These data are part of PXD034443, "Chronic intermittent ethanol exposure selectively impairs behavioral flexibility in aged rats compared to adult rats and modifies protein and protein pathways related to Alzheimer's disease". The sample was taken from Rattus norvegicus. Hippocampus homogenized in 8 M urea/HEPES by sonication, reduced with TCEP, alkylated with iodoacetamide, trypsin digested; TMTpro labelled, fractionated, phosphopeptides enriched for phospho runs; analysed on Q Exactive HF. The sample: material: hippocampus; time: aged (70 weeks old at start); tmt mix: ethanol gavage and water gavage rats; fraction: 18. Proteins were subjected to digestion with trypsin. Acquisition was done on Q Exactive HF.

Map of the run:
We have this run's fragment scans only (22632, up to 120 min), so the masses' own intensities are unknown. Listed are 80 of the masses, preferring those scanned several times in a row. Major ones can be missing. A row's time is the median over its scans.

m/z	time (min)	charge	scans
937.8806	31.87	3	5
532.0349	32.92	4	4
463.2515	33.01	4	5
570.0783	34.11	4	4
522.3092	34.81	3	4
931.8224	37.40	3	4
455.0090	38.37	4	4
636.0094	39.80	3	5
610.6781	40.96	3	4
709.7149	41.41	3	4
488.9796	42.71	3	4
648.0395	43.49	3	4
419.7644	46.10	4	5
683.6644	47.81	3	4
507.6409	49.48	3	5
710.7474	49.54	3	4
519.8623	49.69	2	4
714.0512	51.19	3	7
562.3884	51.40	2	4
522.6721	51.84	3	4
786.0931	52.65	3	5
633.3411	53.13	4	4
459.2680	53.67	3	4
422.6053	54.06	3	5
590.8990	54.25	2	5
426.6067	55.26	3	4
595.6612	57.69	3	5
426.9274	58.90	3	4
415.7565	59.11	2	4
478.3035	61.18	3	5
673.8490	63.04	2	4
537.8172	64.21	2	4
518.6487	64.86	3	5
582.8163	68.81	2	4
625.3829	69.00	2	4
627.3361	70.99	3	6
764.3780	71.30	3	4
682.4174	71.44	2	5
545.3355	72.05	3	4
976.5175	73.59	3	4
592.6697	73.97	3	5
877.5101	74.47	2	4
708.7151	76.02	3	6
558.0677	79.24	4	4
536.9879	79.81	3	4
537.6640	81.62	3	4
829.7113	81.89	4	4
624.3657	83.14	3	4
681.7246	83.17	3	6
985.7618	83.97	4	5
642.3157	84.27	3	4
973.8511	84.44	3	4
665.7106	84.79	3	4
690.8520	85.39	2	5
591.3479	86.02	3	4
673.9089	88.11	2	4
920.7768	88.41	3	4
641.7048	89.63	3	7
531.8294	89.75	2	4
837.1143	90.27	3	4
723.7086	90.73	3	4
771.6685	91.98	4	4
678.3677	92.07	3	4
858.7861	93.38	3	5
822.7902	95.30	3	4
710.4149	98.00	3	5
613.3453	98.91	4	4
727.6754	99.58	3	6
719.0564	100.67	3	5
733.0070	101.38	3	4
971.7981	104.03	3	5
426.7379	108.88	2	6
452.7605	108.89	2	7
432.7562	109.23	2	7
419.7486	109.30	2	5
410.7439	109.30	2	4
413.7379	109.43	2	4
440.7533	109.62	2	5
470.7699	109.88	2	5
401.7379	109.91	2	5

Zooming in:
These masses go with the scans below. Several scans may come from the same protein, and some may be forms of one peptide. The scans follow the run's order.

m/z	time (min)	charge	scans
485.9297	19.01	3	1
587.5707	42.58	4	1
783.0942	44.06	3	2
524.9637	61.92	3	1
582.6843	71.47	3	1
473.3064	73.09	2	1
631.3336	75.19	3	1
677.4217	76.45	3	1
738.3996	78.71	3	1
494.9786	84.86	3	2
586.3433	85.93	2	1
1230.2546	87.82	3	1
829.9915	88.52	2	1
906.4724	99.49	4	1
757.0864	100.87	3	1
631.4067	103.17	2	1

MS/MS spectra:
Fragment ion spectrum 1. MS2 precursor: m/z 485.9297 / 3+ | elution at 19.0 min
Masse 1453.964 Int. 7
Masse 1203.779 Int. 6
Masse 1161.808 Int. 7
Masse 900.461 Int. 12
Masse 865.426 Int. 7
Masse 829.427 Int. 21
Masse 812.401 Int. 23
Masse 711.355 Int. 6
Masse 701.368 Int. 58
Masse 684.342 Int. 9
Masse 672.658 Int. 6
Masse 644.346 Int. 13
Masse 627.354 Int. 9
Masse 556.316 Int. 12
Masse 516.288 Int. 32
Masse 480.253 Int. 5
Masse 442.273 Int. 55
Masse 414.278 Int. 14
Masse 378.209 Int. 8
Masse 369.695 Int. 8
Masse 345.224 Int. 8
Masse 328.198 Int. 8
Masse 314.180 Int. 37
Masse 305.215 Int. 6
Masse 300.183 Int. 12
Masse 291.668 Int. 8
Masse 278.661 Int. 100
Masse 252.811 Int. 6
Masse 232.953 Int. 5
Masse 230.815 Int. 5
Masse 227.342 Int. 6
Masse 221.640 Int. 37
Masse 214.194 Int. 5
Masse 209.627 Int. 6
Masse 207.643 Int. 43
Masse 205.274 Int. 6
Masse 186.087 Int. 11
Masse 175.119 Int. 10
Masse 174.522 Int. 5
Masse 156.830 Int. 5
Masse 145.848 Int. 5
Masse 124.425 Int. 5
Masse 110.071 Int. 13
Fragment assignments: b2++ 278.66; y7+ 701.37; b1+ 442.27; b1++ 221.64; b3++ 314.18; y5+ 516.29; y8-NH3+ 812.40; y8+ 829.43; a1+ 414.28; Imm-H 110.07; y6+ 644.35; y9+ 900.46; b2+ 556.32; internal NA 186.09; y1+ 175.12; b3+ 627.35; y7-NH3+ 684.34; b4++ 378.21; b4-NH3++ 369.70; y3+ 345.22; y3-NH3+ 328.20; tag ion 305.22; parent-NH3+++ 480.25
Best candidate: (tmtpro)-HNAQGQGNGLR
How sure: 99%
Source protein: Protein phosphatase 1A (Ppm1a, P20650)

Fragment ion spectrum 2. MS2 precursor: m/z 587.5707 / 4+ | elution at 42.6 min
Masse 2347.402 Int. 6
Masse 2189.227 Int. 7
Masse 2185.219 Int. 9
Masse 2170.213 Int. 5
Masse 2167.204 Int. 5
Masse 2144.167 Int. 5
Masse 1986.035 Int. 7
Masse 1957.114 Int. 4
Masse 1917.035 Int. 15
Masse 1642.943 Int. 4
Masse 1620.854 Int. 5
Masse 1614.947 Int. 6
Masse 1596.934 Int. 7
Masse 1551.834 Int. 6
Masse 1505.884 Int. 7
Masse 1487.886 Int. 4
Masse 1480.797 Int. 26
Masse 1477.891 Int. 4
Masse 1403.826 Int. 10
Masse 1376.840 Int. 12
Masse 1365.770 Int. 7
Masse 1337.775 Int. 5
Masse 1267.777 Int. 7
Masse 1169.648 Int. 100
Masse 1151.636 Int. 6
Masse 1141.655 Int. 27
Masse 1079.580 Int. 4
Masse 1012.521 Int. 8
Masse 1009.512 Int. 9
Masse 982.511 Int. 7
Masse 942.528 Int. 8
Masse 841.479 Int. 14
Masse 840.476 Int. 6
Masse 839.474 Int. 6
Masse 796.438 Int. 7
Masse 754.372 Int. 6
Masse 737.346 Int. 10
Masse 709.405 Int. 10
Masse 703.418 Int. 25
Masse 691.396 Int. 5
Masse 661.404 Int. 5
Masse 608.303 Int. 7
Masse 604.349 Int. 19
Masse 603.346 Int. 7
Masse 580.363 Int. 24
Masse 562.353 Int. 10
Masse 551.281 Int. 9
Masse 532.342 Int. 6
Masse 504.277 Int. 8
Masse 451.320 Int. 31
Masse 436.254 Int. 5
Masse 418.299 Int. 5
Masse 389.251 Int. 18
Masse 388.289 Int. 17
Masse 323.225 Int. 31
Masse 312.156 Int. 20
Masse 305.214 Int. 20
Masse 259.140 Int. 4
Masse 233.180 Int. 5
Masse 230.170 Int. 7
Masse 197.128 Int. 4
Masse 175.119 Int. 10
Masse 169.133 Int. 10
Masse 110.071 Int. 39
Fragment assignments: b5+ 1169.65; y1+ 451.32; a5+ 1141.66; b8+ 1480.80; y2+ 580.36; tag ion 305.21; internal PVD 312.16; b4+ 737.35; y2-H2O+ 562.35; y3+ 709.41; b2+ 551.28; b7+ 1365.77; b3+ 608.30; y4+ 796.44; b5-H2O+ 1151.64; b9+ 1551.83; y3-H2O+ 691.40; b10-H2O+ 1620.85; a7+ 1337.78; b1+ 436.25
Best candidate: (tmtpro)-MDGEK(tmtpro)PVDASEEK(tmtpro)
How sure: 99%
Source protein: threonine--tRNA ligase (Tars1, A0A0G2K9V6)

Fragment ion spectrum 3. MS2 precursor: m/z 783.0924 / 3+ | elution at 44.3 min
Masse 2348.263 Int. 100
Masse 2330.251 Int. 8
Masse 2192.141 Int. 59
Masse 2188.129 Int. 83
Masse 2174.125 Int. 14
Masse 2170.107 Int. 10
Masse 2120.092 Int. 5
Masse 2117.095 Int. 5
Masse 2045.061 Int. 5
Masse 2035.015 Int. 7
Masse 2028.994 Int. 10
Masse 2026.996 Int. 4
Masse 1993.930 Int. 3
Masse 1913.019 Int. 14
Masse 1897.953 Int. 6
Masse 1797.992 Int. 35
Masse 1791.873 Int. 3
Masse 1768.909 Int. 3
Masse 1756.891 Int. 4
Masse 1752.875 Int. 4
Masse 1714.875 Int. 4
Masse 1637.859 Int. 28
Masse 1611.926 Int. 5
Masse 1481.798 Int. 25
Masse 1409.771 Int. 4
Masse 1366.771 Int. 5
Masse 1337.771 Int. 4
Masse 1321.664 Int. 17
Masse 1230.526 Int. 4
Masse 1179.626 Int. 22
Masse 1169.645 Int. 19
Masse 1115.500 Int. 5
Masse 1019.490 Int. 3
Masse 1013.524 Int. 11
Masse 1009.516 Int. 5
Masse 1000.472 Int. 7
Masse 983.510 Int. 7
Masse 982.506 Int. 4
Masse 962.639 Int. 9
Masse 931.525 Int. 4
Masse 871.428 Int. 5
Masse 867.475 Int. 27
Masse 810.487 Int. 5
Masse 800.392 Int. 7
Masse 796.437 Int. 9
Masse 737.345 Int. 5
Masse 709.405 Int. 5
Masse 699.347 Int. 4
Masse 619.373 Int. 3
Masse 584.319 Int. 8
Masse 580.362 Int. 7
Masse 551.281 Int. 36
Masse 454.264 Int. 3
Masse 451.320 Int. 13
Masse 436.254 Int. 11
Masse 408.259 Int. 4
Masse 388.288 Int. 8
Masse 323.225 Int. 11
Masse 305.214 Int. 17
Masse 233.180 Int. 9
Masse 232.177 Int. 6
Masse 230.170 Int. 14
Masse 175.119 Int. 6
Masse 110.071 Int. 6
Same neutral mass as scan 2, in a different charge state, but 2 min later. Recurring here: scan 2's b1+, b2+, b4+, b5+, y1+, y2+, y3+ and y4+.
Fragment assignments: b2+ 551.28; y5+ 867.48; b5+ 1169.65; tag ion 305.21; y1+ 451.32; b1+ 436.25; y4+ 796.44; y2+ 580.36; b4+ 737.35; y3+ 709.41; y6+ 982.51; a1+ 408.26
Best candidate: (tmtpro)-MDGEK(tmtpro)PVDASEEK(tmtpro)
How sure: 99%
Source protein: threonine--tRNA ligase (Tars1, A0A0G2K9V6)

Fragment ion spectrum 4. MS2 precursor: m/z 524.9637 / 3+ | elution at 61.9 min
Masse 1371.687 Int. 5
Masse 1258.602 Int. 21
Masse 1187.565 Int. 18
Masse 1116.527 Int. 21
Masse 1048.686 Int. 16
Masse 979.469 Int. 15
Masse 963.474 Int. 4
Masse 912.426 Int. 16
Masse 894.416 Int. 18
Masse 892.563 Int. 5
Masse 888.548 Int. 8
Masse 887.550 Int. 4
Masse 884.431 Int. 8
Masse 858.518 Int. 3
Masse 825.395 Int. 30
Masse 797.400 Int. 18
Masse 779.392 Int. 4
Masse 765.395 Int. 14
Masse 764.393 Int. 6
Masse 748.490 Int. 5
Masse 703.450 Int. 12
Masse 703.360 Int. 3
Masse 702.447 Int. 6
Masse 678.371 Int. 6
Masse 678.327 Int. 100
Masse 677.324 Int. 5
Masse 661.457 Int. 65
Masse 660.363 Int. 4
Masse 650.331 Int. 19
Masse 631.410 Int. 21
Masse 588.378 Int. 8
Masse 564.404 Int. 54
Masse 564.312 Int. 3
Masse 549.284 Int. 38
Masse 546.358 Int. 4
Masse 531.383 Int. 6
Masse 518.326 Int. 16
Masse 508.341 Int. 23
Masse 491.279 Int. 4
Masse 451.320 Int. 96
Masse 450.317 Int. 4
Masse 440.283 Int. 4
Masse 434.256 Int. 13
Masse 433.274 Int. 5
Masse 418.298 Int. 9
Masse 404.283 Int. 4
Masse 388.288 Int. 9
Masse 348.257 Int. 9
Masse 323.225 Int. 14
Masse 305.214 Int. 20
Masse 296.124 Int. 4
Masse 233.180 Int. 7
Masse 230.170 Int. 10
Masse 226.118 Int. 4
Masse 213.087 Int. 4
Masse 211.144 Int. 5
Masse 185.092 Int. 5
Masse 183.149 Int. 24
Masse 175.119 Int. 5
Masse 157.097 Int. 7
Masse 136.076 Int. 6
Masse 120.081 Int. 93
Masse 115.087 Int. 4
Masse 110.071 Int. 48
Fragment assignments: b3+ 678.33; y1+ 451.32; Imm-F 120.08; y3+ 661.46; y2+ 564.40; b2+ 549.28; b4+ 825.40; internal PL-CO 183.15; tag ion 305.21; a3+ 650.33; a4+ 797.40; b5-H2O+ 894.42; b5+ 912.43; b1+ 434.26; a5+ 884.43; internal SP-CO 157.10; internal SP 185.09; y4+ 748.49; internal PL 211.14
Best candidate: (tmtpro)-EDEFSPLK(tmtpro)
How sure: 99%
Source protein: UDP-N-acetylglucosamine pyrophosphorylase 1 (Uap1, D3ZF39)

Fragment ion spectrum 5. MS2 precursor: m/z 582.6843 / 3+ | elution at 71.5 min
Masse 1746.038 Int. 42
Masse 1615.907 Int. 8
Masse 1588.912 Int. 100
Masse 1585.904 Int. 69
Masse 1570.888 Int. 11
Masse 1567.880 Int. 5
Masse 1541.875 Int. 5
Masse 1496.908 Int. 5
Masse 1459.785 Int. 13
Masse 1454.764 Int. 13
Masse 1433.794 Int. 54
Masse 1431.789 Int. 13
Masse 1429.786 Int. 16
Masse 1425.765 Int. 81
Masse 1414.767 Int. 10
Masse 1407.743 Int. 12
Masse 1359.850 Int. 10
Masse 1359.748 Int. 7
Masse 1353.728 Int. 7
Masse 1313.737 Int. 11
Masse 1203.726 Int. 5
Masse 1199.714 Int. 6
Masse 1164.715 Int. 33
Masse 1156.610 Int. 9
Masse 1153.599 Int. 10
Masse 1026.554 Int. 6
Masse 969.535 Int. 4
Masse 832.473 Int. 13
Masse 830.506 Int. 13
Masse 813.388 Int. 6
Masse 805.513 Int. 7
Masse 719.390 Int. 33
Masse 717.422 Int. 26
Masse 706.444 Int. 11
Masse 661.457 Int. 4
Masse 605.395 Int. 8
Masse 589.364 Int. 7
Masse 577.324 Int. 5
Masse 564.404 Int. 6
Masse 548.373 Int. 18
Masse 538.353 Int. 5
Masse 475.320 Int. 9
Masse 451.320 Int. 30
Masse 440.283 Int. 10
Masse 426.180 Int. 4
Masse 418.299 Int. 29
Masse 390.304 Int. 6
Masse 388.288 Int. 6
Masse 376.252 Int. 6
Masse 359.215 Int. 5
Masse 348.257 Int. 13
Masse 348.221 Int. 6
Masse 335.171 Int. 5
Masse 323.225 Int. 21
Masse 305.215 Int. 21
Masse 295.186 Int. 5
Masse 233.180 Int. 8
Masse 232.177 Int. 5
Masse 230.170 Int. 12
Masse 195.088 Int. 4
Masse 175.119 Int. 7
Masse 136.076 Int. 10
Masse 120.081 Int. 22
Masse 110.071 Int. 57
Fragment assignments: Imm-H 110.07; parent+ 1746.04; y1+ 451.32; b1+ 418.30; tag ion 305.22; y5++ 440.28; a1+ 390.30; y2+ 538.35
Best candidate: (tmtpro)-LHSAPGLDLSK(tmtpro)
How sure: 25%
Source protein: Ubiquitin carboxyl-terminal hydrolase 54 (Usp54, Q6IE24), if the peptide is right

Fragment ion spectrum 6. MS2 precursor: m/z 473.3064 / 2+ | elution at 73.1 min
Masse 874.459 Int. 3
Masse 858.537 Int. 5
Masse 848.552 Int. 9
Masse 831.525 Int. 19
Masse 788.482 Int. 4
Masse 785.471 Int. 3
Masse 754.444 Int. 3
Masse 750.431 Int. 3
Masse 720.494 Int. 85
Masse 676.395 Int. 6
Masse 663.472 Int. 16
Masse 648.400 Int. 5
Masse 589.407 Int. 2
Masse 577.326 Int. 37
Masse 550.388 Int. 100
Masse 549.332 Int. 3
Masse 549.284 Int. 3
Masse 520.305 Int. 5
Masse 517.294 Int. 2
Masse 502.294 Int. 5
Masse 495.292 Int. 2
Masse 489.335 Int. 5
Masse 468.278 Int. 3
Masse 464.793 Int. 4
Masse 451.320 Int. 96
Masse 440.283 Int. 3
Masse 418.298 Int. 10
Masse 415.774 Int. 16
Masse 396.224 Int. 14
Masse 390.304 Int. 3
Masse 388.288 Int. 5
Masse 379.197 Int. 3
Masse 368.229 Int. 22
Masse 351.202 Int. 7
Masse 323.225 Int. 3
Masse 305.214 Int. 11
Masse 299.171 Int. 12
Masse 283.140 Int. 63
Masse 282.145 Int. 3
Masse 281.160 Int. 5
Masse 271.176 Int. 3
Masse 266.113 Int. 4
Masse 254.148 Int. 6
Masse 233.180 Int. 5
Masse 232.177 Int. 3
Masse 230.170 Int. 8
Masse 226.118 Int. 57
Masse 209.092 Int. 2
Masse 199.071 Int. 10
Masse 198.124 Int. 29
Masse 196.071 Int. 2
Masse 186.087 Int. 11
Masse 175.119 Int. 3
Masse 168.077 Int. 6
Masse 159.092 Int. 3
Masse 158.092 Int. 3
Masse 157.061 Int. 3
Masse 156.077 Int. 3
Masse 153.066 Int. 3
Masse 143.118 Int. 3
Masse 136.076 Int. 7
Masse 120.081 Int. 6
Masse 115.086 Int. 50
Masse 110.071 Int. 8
Fragment assignments: y2+ 550.39; y1+ 451.32; y4+ 720.49; b3+ 226.12; a3+ 198.12; a5+ 368.23; b5+ 396.22; tag ion 305.21; parent-NH3++ 464.79; b6+ 495.29
Best candidate: APGLGVK(tmtpro)
How sure: 40%
Alternatives: APGGLVK(tmtpro) (prob. 10%)
These differ by one swap of neighbours.
Source protein: Ubiquitin carboxyl-terminal hydrolase 54 (Usp54, Q6IE24), if the peptide is right

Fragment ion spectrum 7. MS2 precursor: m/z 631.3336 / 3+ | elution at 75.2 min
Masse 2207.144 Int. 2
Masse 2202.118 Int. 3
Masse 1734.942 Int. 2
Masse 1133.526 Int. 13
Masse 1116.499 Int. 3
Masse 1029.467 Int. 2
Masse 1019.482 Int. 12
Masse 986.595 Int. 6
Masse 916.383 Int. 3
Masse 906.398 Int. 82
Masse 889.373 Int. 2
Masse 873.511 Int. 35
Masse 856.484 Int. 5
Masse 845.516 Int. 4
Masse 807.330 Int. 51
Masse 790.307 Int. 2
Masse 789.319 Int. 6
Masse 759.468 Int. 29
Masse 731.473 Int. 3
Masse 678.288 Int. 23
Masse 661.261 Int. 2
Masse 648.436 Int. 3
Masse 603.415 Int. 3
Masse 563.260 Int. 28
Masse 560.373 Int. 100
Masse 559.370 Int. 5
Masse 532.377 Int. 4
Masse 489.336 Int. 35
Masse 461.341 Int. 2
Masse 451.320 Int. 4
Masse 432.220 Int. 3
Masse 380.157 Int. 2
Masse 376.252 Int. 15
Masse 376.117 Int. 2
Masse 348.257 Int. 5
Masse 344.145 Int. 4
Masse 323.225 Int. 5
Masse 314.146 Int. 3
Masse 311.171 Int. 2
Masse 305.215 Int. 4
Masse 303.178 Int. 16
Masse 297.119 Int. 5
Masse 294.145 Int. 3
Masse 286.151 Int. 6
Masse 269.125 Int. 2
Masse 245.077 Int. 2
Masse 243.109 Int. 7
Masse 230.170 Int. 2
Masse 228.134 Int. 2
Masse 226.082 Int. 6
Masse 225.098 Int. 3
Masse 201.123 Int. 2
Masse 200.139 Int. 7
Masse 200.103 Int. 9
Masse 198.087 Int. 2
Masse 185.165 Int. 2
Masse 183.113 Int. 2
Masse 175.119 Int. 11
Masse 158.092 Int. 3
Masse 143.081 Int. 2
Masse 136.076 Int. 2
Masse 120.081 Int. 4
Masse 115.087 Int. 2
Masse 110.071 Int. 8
Fragment assignments: b3+ 560.37; y7+ 906.40; y6+ 807.33; b6+ 873.51; b2+ 489.34; b5+ 759.47; y4+ 563.26; y5+ 678.29; y2+ 303.18; b1+ 376.25; y9+ 1133.53; y8+ 1019.48; y1+ 175.12; internal AQ 200.10; internal NI-CO 200.14; internal QN 243.11; b7+ 986.60; y6-H2O+ 789.32; y2-NH3+ 286.15; a1+ 348.26; b6-NH3+ 856.48; internal VED 344.15; a6+ 845.52; tag ion 305.22; a3+ 532.38; a5+ 731.47; y3+ 432.22; y9-NH3+ 1116.50; y1-NH3+ 158.09; internal AQN 314.15; y6-NH3+ 790.31; y5-NH3+ 661.26; a2+ 461.34; internal AA 143.08; y7-NH3+ 889.37; internal EDM 376.12; internal AA-CO 115.09; internal ED 245.08; internal NI 228.13
Best candidate: (tmtpro)-ALAAQNIVEDMEQR
How sure: 99%
Source protein: UDP-N-acetylglucosamine pyrophosphorylase 1 (Uap1, D3ZF39)

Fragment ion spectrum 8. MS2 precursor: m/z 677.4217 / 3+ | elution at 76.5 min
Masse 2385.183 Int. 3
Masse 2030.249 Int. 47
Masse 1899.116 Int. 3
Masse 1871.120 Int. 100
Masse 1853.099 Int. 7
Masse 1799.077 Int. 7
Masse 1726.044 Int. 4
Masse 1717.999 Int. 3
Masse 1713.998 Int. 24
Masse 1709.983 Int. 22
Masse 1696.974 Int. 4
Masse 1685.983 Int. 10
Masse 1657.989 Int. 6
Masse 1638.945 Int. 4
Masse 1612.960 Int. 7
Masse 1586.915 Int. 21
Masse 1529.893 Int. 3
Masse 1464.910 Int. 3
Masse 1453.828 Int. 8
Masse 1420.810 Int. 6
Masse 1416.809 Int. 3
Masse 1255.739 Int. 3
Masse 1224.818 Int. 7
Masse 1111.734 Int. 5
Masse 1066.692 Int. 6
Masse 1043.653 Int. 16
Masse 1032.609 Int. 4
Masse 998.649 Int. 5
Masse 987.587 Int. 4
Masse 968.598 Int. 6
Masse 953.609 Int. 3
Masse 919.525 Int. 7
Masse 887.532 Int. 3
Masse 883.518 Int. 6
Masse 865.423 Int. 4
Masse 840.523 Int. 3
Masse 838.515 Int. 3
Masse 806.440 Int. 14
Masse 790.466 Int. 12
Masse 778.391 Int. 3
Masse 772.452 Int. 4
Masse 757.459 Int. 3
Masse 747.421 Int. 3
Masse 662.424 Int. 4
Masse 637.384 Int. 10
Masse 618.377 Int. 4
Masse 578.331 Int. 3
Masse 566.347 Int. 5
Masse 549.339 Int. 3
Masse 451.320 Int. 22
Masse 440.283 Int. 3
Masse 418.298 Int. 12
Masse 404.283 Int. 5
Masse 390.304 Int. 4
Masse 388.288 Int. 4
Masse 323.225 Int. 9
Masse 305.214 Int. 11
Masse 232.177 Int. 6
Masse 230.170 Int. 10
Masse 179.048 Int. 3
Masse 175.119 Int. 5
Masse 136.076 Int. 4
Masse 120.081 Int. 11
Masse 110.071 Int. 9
Fragment assignments: parent+ 2030.25; y1+ 451.32; b4+ 806.44; b1+ 418.30; b8++ 790.47; tag ion 305.21; y5+ 1224.82; y8+ 1612.96; b5+ 919.53; y2+ 566.35; y3+ 998.65; y4+ 1111.73; b6+ 1032.61; a1+ 390.30; b2+ 578.33; b7+ 1464.91
Best candidate: (tmtpro)-IC(cam)LDILK(tmtpro)DK(tmtpro)
How sure: 99%
Source protein: Ubiquitin-conjugating enzyme E2 N (Ube2n, Q9EQX9)

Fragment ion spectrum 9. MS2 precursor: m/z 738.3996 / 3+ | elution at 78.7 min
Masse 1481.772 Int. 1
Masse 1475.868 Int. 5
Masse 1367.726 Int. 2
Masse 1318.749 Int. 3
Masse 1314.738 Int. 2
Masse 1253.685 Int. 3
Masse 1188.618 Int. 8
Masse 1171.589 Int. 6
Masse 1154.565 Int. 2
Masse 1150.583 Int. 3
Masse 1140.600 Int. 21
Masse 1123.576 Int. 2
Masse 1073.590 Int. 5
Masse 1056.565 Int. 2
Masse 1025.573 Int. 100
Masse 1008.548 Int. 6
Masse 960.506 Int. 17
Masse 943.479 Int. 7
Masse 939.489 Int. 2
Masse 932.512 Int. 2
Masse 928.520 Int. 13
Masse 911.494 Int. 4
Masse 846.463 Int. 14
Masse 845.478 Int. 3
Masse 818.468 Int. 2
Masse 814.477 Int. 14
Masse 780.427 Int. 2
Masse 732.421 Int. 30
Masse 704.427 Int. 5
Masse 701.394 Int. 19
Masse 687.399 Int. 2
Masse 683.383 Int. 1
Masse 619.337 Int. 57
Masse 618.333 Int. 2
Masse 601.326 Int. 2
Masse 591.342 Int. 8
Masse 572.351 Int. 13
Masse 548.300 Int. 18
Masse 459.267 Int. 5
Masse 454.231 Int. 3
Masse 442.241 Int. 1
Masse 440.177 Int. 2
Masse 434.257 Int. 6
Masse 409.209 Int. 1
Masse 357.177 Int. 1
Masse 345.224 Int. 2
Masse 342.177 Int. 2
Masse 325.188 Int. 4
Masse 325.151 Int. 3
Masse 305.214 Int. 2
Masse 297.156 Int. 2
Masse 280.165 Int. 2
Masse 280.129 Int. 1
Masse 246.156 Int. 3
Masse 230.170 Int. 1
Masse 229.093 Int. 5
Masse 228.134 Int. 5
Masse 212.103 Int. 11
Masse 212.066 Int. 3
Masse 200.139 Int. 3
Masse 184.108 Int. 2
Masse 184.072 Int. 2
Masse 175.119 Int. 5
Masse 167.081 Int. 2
Fragment assignments: y9+ 1025.57; b3+ 619.34; b4+ 732.42; y10+ 1140.60; y6+ 701.39; b2+ 548.30; b6+ 960.51; b5+ 846.46; y7+ 814.48; y8+ 928.52; y5+ 572.35; internal PN 212.10; a3+ 591.34; b8+ 1188.62; b6-NH3+ 943.48; y9-NH3+ 1008.55; b1+ 434.26; b8-NH3+ 1171.59; b7+ 1073.59; internal LN 228.13; y1+ 175.12; y4+ 459.27; internal NN 229.09; a4+ 704.43; internal PNI 325.19; y8-NH3+ 911.49; internal PNIE 454.23; y11+ 1253.69; internal LN-CO 200.14; y2+ 246.16; y10-NH3+ 1123.58; tag ion 305.21; a6+ 932.51; internal LNN 342.18; a5+ 818.47; y3+ 345.22; internal PN-CO 184.11; y12+ 1367.73; b3-H2O+ 601.33; b7-NH3+ 1056.57; y4-NH3+ 442.24; y6-H2O+ 683.38; internal NIE 357.18; y13+ 1481.77
Best candidate: (tmtpro)-ENALNNLDPNIELNVAR
How sure: 99%
Source protein: Dystrobrevin, alpha (Dtna, A0A8I6AQU5)

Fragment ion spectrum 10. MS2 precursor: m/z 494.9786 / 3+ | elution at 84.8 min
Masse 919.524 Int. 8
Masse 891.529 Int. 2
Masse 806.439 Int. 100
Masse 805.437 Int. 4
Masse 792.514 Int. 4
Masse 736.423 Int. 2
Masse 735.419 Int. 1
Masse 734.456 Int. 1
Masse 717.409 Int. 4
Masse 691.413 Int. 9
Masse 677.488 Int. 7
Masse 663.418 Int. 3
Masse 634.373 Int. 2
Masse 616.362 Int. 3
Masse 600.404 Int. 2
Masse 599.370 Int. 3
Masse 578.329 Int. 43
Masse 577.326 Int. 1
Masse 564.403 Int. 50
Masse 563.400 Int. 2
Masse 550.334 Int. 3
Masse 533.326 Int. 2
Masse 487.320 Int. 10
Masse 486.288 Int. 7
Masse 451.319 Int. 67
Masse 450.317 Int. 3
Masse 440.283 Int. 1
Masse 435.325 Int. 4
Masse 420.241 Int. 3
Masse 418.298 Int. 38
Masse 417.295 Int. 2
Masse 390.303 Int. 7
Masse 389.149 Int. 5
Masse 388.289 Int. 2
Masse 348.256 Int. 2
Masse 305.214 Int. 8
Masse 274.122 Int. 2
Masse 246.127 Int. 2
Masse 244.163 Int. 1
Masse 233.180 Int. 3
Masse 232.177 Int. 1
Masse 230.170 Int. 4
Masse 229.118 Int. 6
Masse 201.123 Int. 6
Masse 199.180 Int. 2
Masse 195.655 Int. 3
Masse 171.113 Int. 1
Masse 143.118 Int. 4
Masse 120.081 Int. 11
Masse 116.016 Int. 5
Fragment assignments: b4+ 806.44; y1+ 451.32; y2+ 564.40; b2+ 578.33; b1+ 418.30; b3+ 691.41; b5+ 919.52; tag ion 305.21; y3+ 677.49; a1+ 390.30; internal LD 229.12; internal LD-CO 201.12; internal C(cam)LD 389.15; y4+ 792.51; a2+ 550.33; a3+ 663.42; a5+ 891.53; internal C(cam)L-CO 246.13; internal C(cam)L 274.12
Best candidate: (tmtpro)-IC(cam)LDILK(tmtpro)
How sure: 50%
Alternatives: (tmtpro)-LC(cam)LDLLK(tmtpro) (prob. 50%)
The I/L forms fit the peaks equally well.
Source protein: Ubiquitin-conjugating enzyme E2 N (Ube2n, Q9EQX9)

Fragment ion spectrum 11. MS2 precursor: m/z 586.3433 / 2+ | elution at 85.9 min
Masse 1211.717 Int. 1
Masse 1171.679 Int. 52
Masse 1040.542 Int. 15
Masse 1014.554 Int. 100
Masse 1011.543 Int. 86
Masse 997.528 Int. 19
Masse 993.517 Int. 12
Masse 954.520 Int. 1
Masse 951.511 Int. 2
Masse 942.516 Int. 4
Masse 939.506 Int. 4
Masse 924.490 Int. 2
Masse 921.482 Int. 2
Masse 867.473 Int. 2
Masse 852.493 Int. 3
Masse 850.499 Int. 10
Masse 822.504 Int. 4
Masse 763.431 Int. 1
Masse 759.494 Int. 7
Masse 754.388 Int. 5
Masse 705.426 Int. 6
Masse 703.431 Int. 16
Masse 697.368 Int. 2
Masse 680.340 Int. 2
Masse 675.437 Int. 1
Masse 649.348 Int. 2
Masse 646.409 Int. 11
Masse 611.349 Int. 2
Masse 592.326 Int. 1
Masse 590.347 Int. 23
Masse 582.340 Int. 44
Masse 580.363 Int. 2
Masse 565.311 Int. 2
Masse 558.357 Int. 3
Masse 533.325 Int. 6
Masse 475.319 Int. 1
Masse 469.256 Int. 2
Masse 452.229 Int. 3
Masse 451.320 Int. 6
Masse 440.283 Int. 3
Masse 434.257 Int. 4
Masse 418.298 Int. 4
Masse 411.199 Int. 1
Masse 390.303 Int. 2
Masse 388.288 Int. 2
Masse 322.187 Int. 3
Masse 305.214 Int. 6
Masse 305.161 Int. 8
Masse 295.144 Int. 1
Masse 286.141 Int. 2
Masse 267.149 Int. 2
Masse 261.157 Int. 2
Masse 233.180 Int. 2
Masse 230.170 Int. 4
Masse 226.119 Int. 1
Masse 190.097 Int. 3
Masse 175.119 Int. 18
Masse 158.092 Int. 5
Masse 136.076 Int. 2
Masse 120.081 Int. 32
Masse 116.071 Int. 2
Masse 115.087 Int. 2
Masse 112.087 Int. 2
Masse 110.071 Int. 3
Fragment assignments: parent+ 1171.68; y4+ 582.34; Imm-F 120.08; b3+ 590.35; y1+ 175.12; b4+ 703.43; b5+ 850.50; y2-NH3+ 305.16; tag ion 305.21; y6+ 754.39; y1-NH3+ 158.09; b1+ 418.30; a5+ 822.50; y3-NH3+ 452.23; y2+ 322.19; internal GDL 286.14; y3+ 469.26; a1+ 390.30; y5+ 697.37; y5-NH3+ 680.34; Imm-R-NH3 112.09; y4-NH3+ 565.31; b2+ 475.32; a4+ 675.44
Best candidate: (tmtpro)-LGDLFFR
How sure: 99%
Source protein: Ubiquitin carboxyl-terminal hydrolase 54 (Usp54, Q6IE24)

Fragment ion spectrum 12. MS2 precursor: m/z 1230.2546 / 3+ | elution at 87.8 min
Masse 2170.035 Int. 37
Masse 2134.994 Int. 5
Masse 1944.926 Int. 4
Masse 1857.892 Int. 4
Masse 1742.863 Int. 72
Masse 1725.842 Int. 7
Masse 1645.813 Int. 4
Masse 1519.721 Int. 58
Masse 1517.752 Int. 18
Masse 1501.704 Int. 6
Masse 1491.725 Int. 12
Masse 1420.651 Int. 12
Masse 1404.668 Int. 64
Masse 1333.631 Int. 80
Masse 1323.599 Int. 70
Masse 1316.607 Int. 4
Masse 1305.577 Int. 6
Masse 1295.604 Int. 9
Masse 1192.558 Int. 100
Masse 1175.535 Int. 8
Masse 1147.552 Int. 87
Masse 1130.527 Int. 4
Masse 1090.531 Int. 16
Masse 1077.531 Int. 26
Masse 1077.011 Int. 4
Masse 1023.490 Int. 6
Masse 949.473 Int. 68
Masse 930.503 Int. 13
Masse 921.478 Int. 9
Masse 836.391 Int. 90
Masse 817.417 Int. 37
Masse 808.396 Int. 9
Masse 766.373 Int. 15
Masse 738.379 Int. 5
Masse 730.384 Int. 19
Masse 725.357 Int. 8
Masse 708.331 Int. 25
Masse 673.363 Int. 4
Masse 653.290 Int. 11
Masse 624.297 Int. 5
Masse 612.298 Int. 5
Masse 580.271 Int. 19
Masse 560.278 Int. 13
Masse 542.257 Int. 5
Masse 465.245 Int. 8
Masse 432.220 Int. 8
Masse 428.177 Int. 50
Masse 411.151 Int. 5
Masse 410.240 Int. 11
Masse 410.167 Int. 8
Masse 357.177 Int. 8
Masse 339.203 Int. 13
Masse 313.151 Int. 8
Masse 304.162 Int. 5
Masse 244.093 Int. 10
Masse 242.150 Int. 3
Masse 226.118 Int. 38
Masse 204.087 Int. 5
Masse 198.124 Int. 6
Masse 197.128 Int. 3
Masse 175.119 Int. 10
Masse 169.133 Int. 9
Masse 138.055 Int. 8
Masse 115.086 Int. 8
Fragment assignments: b7+ 1192.56; b4+ 836.39; y10+ 1147.55; y11+ 1333.63; y15+ 1742.86; b8+ 1323.60; b5+ 949.47; y12+ 1404.67; b10+ 1519.72; internal PQSD 428.18; internal PQ 226.12; y7+ 817.42; y19+ 2170.04; b6+ 1077.53; b3+ 708.33; b2+ 580.27; y6+ 730.38; y13+ 1517.75; y9+ 1090.53; internal PQL 339.20; y8+ 930.50; y4+ 560.28; b9+ 1420.65; a10+ 1491.73; internal PQLA 410.24; internal PQSDPQ 653.29; y1+ 175.12; internal DQ 244.09; a8+ 1295.60; a4+ 808.40; a5+ 921.48; internal PV-CO 169.13; internal PQS 313.15; y3+ 432.22; b7-NH3+ 1175.54; internal IQD 357.18; b1+ 465.25; y15-NH3+ 1725.84; internal PQ-CO 198.12; b10-H2O+ 1501.70; b8-H2O+ 1305.58; y2+ 304.16; internal PVPQSD 624.30; y5+ 673.36; y10-NH3+ 1130.53; y16+ 1857.89; y17+ 1944.93; y19-NH3++ 1077.01; y14+ 1645.81; y11-NH3+ 1316.61; internal QI 242.15; internal PV 197.13
Best candidate: (tmtpro)-C(cam)DQQIQDMPVPQSDPQLAWGC(cam)ISGLQQER
How sure: 99%
Source protein: Leucine-rich repeat-containing protein 7 (Lrrc7, P70587)

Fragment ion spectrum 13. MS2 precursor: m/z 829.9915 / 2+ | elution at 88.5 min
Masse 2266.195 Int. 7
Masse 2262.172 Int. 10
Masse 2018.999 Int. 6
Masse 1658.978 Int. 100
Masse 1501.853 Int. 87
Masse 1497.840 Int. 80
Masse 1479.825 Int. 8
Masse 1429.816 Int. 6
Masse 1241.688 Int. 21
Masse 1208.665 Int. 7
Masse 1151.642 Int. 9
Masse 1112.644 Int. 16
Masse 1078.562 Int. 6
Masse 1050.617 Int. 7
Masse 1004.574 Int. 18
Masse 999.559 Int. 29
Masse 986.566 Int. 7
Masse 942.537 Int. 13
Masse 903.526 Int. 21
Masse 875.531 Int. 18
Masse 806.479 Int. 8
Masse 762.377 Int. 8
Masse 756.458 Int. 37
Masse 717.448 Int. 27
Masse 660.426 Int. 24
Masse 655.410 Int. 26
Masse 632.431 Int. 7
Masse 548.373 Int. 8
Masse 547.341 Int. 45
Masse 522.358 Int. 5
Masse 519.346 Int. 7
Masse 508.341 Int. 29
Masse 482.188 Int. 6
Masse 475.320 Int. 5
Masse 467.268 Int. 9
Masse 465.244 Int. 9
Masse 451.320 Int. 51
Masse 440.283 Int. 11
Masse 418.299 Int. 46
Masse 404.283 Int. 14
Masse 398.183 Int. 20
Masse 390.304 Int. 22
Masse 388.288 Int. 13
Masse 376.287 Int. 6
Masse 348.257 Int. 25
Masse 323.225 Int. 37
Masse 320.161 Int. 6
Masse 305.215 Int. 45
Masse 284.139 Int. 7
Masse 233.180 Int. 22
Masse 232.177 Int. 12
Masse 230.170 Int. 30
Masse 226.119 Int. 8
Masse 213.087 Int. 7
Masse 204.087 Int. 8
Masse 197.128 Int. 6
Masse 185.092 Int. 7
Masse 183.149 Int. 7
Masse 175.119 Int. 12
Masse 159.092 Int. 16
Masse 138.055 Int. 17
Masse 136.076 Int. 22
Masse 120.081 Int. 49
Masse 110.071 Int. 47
Fragment assignments: parent+ 1658.98; y1+ 451.32; Imm-F 120.08; b1+ 418.30; b2+ 547.34; tag ion 305.22; y4+ 756.46; y2+ 508.34; y6+ 999.56; b4+ 717.45; y3+ 655.41; b3+ 660.43; a1+ 390.30; b5+ 903.53; y8+ 1241.69; a5+ 875.53; b6+ 1004.57; y7+ 1112.64; Imm-W 159.09; y5+ 942.54; b7+ 1151.64; b6-H2O+ 986.57; a2+ 519.35; a3+ 632.43; b8+ 1208.67
Best candidate: (tmtpro)-IELGWTFGK(tmtpro)
How sure: 99%
Source protein: Ryanodine receptor 3 (Ryr3, A0ABK0LPH6)

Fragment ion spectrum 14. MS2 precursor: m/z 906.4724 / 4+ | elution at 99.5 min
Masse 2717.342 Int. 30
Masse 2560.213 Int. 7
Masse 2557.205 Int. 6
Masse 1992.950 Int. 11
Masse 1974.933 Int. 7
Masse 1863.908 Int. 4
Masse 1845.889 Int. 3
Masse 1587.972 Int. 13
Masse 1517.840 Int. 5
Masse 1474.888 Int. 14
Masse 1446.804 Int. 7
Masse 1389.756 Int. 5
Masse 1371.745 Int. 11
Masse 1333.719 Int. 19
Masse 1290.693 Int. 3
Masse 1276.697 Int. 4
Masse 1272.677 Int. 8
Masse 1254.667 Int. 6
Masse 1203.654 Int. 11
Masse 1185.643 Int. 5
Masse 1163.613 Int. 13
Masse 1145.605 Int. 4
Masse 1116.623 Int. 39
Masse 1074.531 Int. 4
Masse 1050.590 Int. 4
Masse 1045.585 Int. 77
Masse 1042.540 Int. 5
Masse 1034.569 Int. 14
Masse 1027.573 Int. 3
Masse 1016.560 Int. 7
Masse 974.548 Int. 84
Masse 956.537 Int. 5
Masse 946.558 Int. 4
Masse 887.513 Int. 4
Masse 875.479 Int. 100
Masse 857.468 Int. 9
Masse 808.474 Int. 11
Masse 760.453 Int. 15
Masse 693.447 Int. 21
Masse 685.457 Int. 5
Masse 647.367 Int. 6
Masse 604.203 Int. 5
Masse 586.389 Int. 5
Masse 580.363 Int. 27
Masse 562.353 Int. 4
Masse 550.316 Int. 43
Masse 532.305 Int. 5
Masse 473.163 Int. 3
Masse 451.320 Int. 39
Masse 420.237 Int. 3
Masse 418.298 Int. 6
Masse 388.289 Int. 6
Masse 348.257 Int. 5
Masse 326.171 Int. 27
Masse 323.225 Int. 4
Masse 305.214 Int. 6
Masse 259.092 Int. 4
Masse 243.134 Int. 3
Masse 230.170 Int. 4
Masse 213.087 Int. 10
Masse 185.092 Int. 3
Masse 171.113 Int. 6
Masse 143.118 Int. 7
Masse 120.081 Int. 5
Fragment assignments: b6+ 875.48; b7+ 974.55; b8+ 1045.59; b3+ 550.32; y1+ 451.32; b9+ 1116.62; internal PLD 326.17; y2+ 580.36; y3+ 693.45; y9+ 1333.72; b5+ 760.45; y6+ 1034.57; y7+ 1163.61; b17+ 1992.95; b10+ 1203.65; b12-H2O+ 1371.75; y4+ 808.47; internal PD 213.09; b6-H2O+ 857.47; b11-H2O+ 1272.68; y6-H2O+ 1016.56; internal VA-CO 143.12; b17-H2O+ 1974.93; y10+ 1446.80; tag ion 305.21; internal VA 171.11; b4+ 647.37; b7-H2O+ 956.54; b3-H2O+ 532.31; b12+ 1389.76; y11+ 1517.84; b10-H2O+ 1185.64; y8+ 1276.70; internal EE 259.09; y5-H2O+ 887.51; b16+ 1863.91; y7-H2O+ 1145.61; a7+ 946.56; y2-H2O+ 562.35; b8-H2O+ 1027.57; internal PD-CO 185.09; internal EL 243.13; internal DNNE 473.16; b11+ 1290.69; b16-H2O+ 1845.89
Best candidate: (tmtpro)-GSTPLDVAASSVMDNNELALGLEEPDLEK(tmtpro)
How sure: 99%
Source protein: Ryanodine receptor 3 (Ryr3, A0ABK0LPH6)

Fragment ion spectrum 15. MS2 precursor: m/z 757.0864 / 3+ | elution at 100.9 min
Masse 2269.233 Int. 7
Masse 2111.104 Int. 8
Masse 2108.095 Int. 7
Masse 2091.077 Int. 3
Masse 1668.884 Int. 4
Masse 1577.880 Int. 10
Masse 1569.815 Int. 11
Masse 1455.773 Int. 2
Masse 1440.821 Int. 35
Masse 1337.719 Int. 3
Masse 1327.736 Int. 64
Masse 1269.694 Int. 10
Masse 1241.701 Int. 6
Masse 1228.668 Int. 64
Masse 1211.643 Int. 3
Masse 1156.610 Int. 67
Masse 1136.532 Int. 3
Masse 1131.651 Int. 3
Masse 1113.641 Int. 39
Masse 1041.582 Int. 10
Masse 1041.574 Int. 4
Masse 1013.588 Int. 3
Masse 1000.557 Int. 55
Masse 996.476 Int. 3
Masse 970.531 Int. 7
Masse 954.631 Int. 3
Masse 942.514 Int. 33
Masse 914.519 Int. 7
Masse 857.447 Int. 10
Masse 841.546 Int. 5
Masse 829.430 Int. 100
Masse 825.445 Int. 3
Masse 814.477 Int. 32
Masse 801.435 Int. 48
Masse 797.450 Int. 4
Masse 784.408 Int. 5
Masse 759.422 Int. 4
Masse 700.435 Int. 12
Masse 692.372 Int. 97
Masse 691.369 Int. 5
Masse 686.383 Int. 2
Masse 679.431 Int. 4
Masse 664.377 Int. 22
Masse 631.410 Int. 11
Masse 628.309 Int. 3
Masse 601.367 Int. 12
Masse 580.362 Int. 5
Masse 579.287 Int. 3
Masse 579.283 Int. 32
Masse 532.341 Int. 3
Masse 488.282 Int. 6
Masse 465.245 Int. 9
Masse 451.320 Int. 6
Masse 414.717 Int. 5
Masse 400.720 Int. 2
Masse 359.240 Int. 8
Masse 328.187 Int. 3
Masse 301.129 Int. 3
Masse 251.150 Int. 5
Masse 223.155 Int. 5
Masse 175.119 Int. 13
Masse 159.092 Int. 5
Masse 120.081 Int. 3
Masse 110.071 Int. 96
Fragment assignments: b4+ 829.43; b3+ 692.37; Imm-H 110.07; b7+ 1156.61; y11+ 1327.74; y10+ 1228.67; y8+ 1000.56; a4+ 801.44; y9+ 1113.64; y12+ 1440.82; b5+ 942.51; y7+ 814.48; y11++ 664.38; y1+ 175.12; y5+ 601.37; y6+ 700.44; b10+ 1569.82; b6+ 1041.58; y13+ 1577.88; b8+ 1269.69; b1+ 465.25; y3+ 359.24; parent+ 2269.23; a5+ 914.52; y4+ 488.28; a8+ 1241.70; internal LH 251.15; Imm-W 159.09; internal LH-CO 223.16; b11+ 1668.88; y7-NH3+ 797.45; y10-NH3+ 1211.64; b2+ 579.29; internal LVD 328.19; internal WN 301.13; a6+ 1013.59; b9+ 1455.77
Best candidate: (tmtpro)-C(cam)NLHLVDIWNVIEALR
How sure: 99%
Source protein: Dystrobrevin, alpha (Dtna, A0A8I6AQU5)
Looks chimeric with: (tmtpro)-NLVPLLLAPENLVEK(tmtpro) (3+), giving y1+ 451.32; b2+ 532.34; y2+ 580.36; b3+ 631.41; y3+ 679.43; b5+ 841.55; b6+ 954.63

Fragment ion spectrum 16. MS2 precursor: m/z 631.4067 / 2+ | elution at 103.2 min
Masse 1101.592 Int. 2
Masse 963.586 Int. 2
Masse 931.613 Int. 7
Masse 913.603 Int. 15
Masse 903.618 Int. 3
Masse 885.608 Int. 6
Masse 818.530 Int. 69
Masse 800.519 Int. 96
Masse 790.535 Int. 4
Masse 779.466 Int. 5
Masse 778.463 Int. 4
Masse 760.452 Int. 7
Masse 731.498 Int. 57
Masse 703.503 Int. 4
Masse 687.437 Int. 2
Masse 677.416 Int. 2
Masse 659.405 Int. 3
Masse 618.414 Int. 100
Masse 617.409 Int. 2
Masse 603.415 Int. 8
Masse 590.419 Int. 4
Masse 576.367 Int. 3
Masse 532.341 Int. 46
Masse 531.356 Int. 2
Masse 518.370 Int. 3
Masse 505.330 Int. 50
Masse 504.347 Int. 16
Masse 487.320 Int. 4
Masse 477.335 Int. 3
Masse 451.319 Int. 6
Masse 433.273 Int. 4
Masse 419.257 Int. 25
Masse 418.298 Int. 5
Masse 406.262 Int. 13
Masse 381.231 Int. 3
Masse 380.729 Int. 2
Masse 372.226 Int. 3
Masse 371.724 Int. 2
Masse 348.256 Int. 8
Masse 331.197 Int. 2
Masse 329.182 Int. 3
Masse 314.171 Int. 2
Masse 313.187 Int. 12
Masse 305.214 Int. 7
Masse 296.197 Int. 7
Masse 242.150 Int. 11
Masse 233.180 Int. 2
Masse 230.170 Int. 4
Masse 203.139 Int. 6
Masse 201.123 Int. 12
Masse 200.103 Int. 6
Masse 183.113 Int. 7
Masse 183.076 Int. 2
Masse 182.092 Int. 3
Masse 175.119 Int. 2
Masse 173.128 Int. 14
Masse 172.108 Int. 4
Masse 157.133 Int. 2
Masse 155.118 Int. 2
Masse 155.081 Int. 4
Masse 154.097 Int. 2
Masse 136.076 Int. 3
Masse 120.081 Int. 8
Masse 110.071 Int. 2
Fragment assignments: b3+ 618.41; b5-H2O+ 800.52; b5+ 818.53; b4+ 731.50; b2+ 505.33; b6-H2O+ 913.60; internal LS-CO 173.13; b1+ 406.26; internal LS 201.12; y3-H2O+ 313.19; internal IQ 242.15; internal LS-H2O 183.11; b6+ 931.61; tag ion 305.21; internal QA 200.10; y2+ 203.14; a4+ 703.50; a3+ 590.42; a5+ 790.54; internal QA-CO 172.11; b2-H2O+ 487.32; internal SIQ 329.18; a2+ 477.34; a6+ 903.62; y3+ 331.20; y3-NH3+ 314.17
Best candidate: (tmtpro)-TVLLSIQAL
How sure: 50%
Alternatives: (tmtpro)-TVLLSLQAL (prob. 50%)
The I/L forms fit the peaks equally well.
Source protein: Ubiquitin-conjugating enzyme E2 N (Ube2n, Q9EQX9)

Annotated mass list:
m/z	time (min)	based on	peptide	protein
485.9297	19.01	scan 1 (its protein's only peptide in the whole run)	(tmtpro)-HNAQGQGNGLR	Ppm1a (rests on one peptide)
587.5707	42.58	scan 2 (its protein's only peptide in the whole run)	(tmtpro)-MDGEK(tmtpro)PVDASEEK(tmtpro)	Tars1 (rests on one peptide)
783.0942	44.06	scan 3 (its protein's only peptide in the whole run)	(tmtpro)-MDGEK(tmtpro)PVDASEEK(tmtpro)	Tars1 (rests on one peptide)
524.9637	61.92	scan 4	(tmtpro)-EDEFSPLK(tmtpro)	Uap1
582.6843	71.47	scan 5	(tmtpro)-LHSAPGLDLSK(tmtpro) (only a guess)	Usp54, if the peptide is right
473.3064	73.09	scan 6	APGLGVK(tmtpro) (only a guess)	Usp54, if the peptide is right
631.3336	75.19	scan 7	(tmtpro)-ALAAQNIVEDMEQR	Uap1
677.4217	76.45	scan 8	(tmtpro)-IC(cam)LDILK(tmtpro)DK(tmtpro)	Ube2n
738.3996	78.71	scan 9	(tmtpro)-ENALNNLDPNIELNVAR	Dtna
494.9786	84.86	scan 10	(tmtpro)-IC(cam)LDILK(tmtpro) (I or L uncertain)	Ube2n
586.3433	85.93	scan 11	(tmtpro)-LGDLFFR	Usp54
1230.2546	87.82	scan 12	(tmtpro)-C(cam)DQQIQDMPVPQSDPQLAWGC(cam)ISGLQQER	Lrrc7
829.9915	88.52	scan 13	(tmtpro)-IELGWTFGK(tmtpro)	Ryr3
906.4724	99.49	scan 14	(tmtpro)-GSTPLDVAASSVMDNNELALGLEEPDLEK(tmtpro)	Ryr3
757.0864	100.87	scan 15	(tmtpro)-C(cam)NLHLVDIWNVIEALR	Dtna
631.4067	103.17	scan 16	(tmtpro)-TVLLSIQAL (I or L uncertain)	Ube2n

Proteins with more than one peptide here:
- Scans 4 and 7: 2 peptides of UDP-N-acetylglucosamine pyrophosphorylase 1 (Uap1, D3ZF39). These scans cover residues 229-242 and 400-407 of its 522 residues.
- Scans 8, 10 and 16: 3 peptides of Ubiquitin-conjugating enzyme E2 N (Ube2n, Q9EQX9). These scans cover residues 86-94 and 103-111 of its 152 residues.
- Scans 9 and 15: 2 peptides of Dystrobrevin, alpha (Dtna, A0A8I6AQU5). These scans cover residues 48-80 of its 780 residues.
- Scans 13 and 14: 2 peptides of Ryanodine receptor 3 (Ryr3, A0ABK0LPH6). These scans cover residues 892-900 and 2140-2168 of its 4875 residues.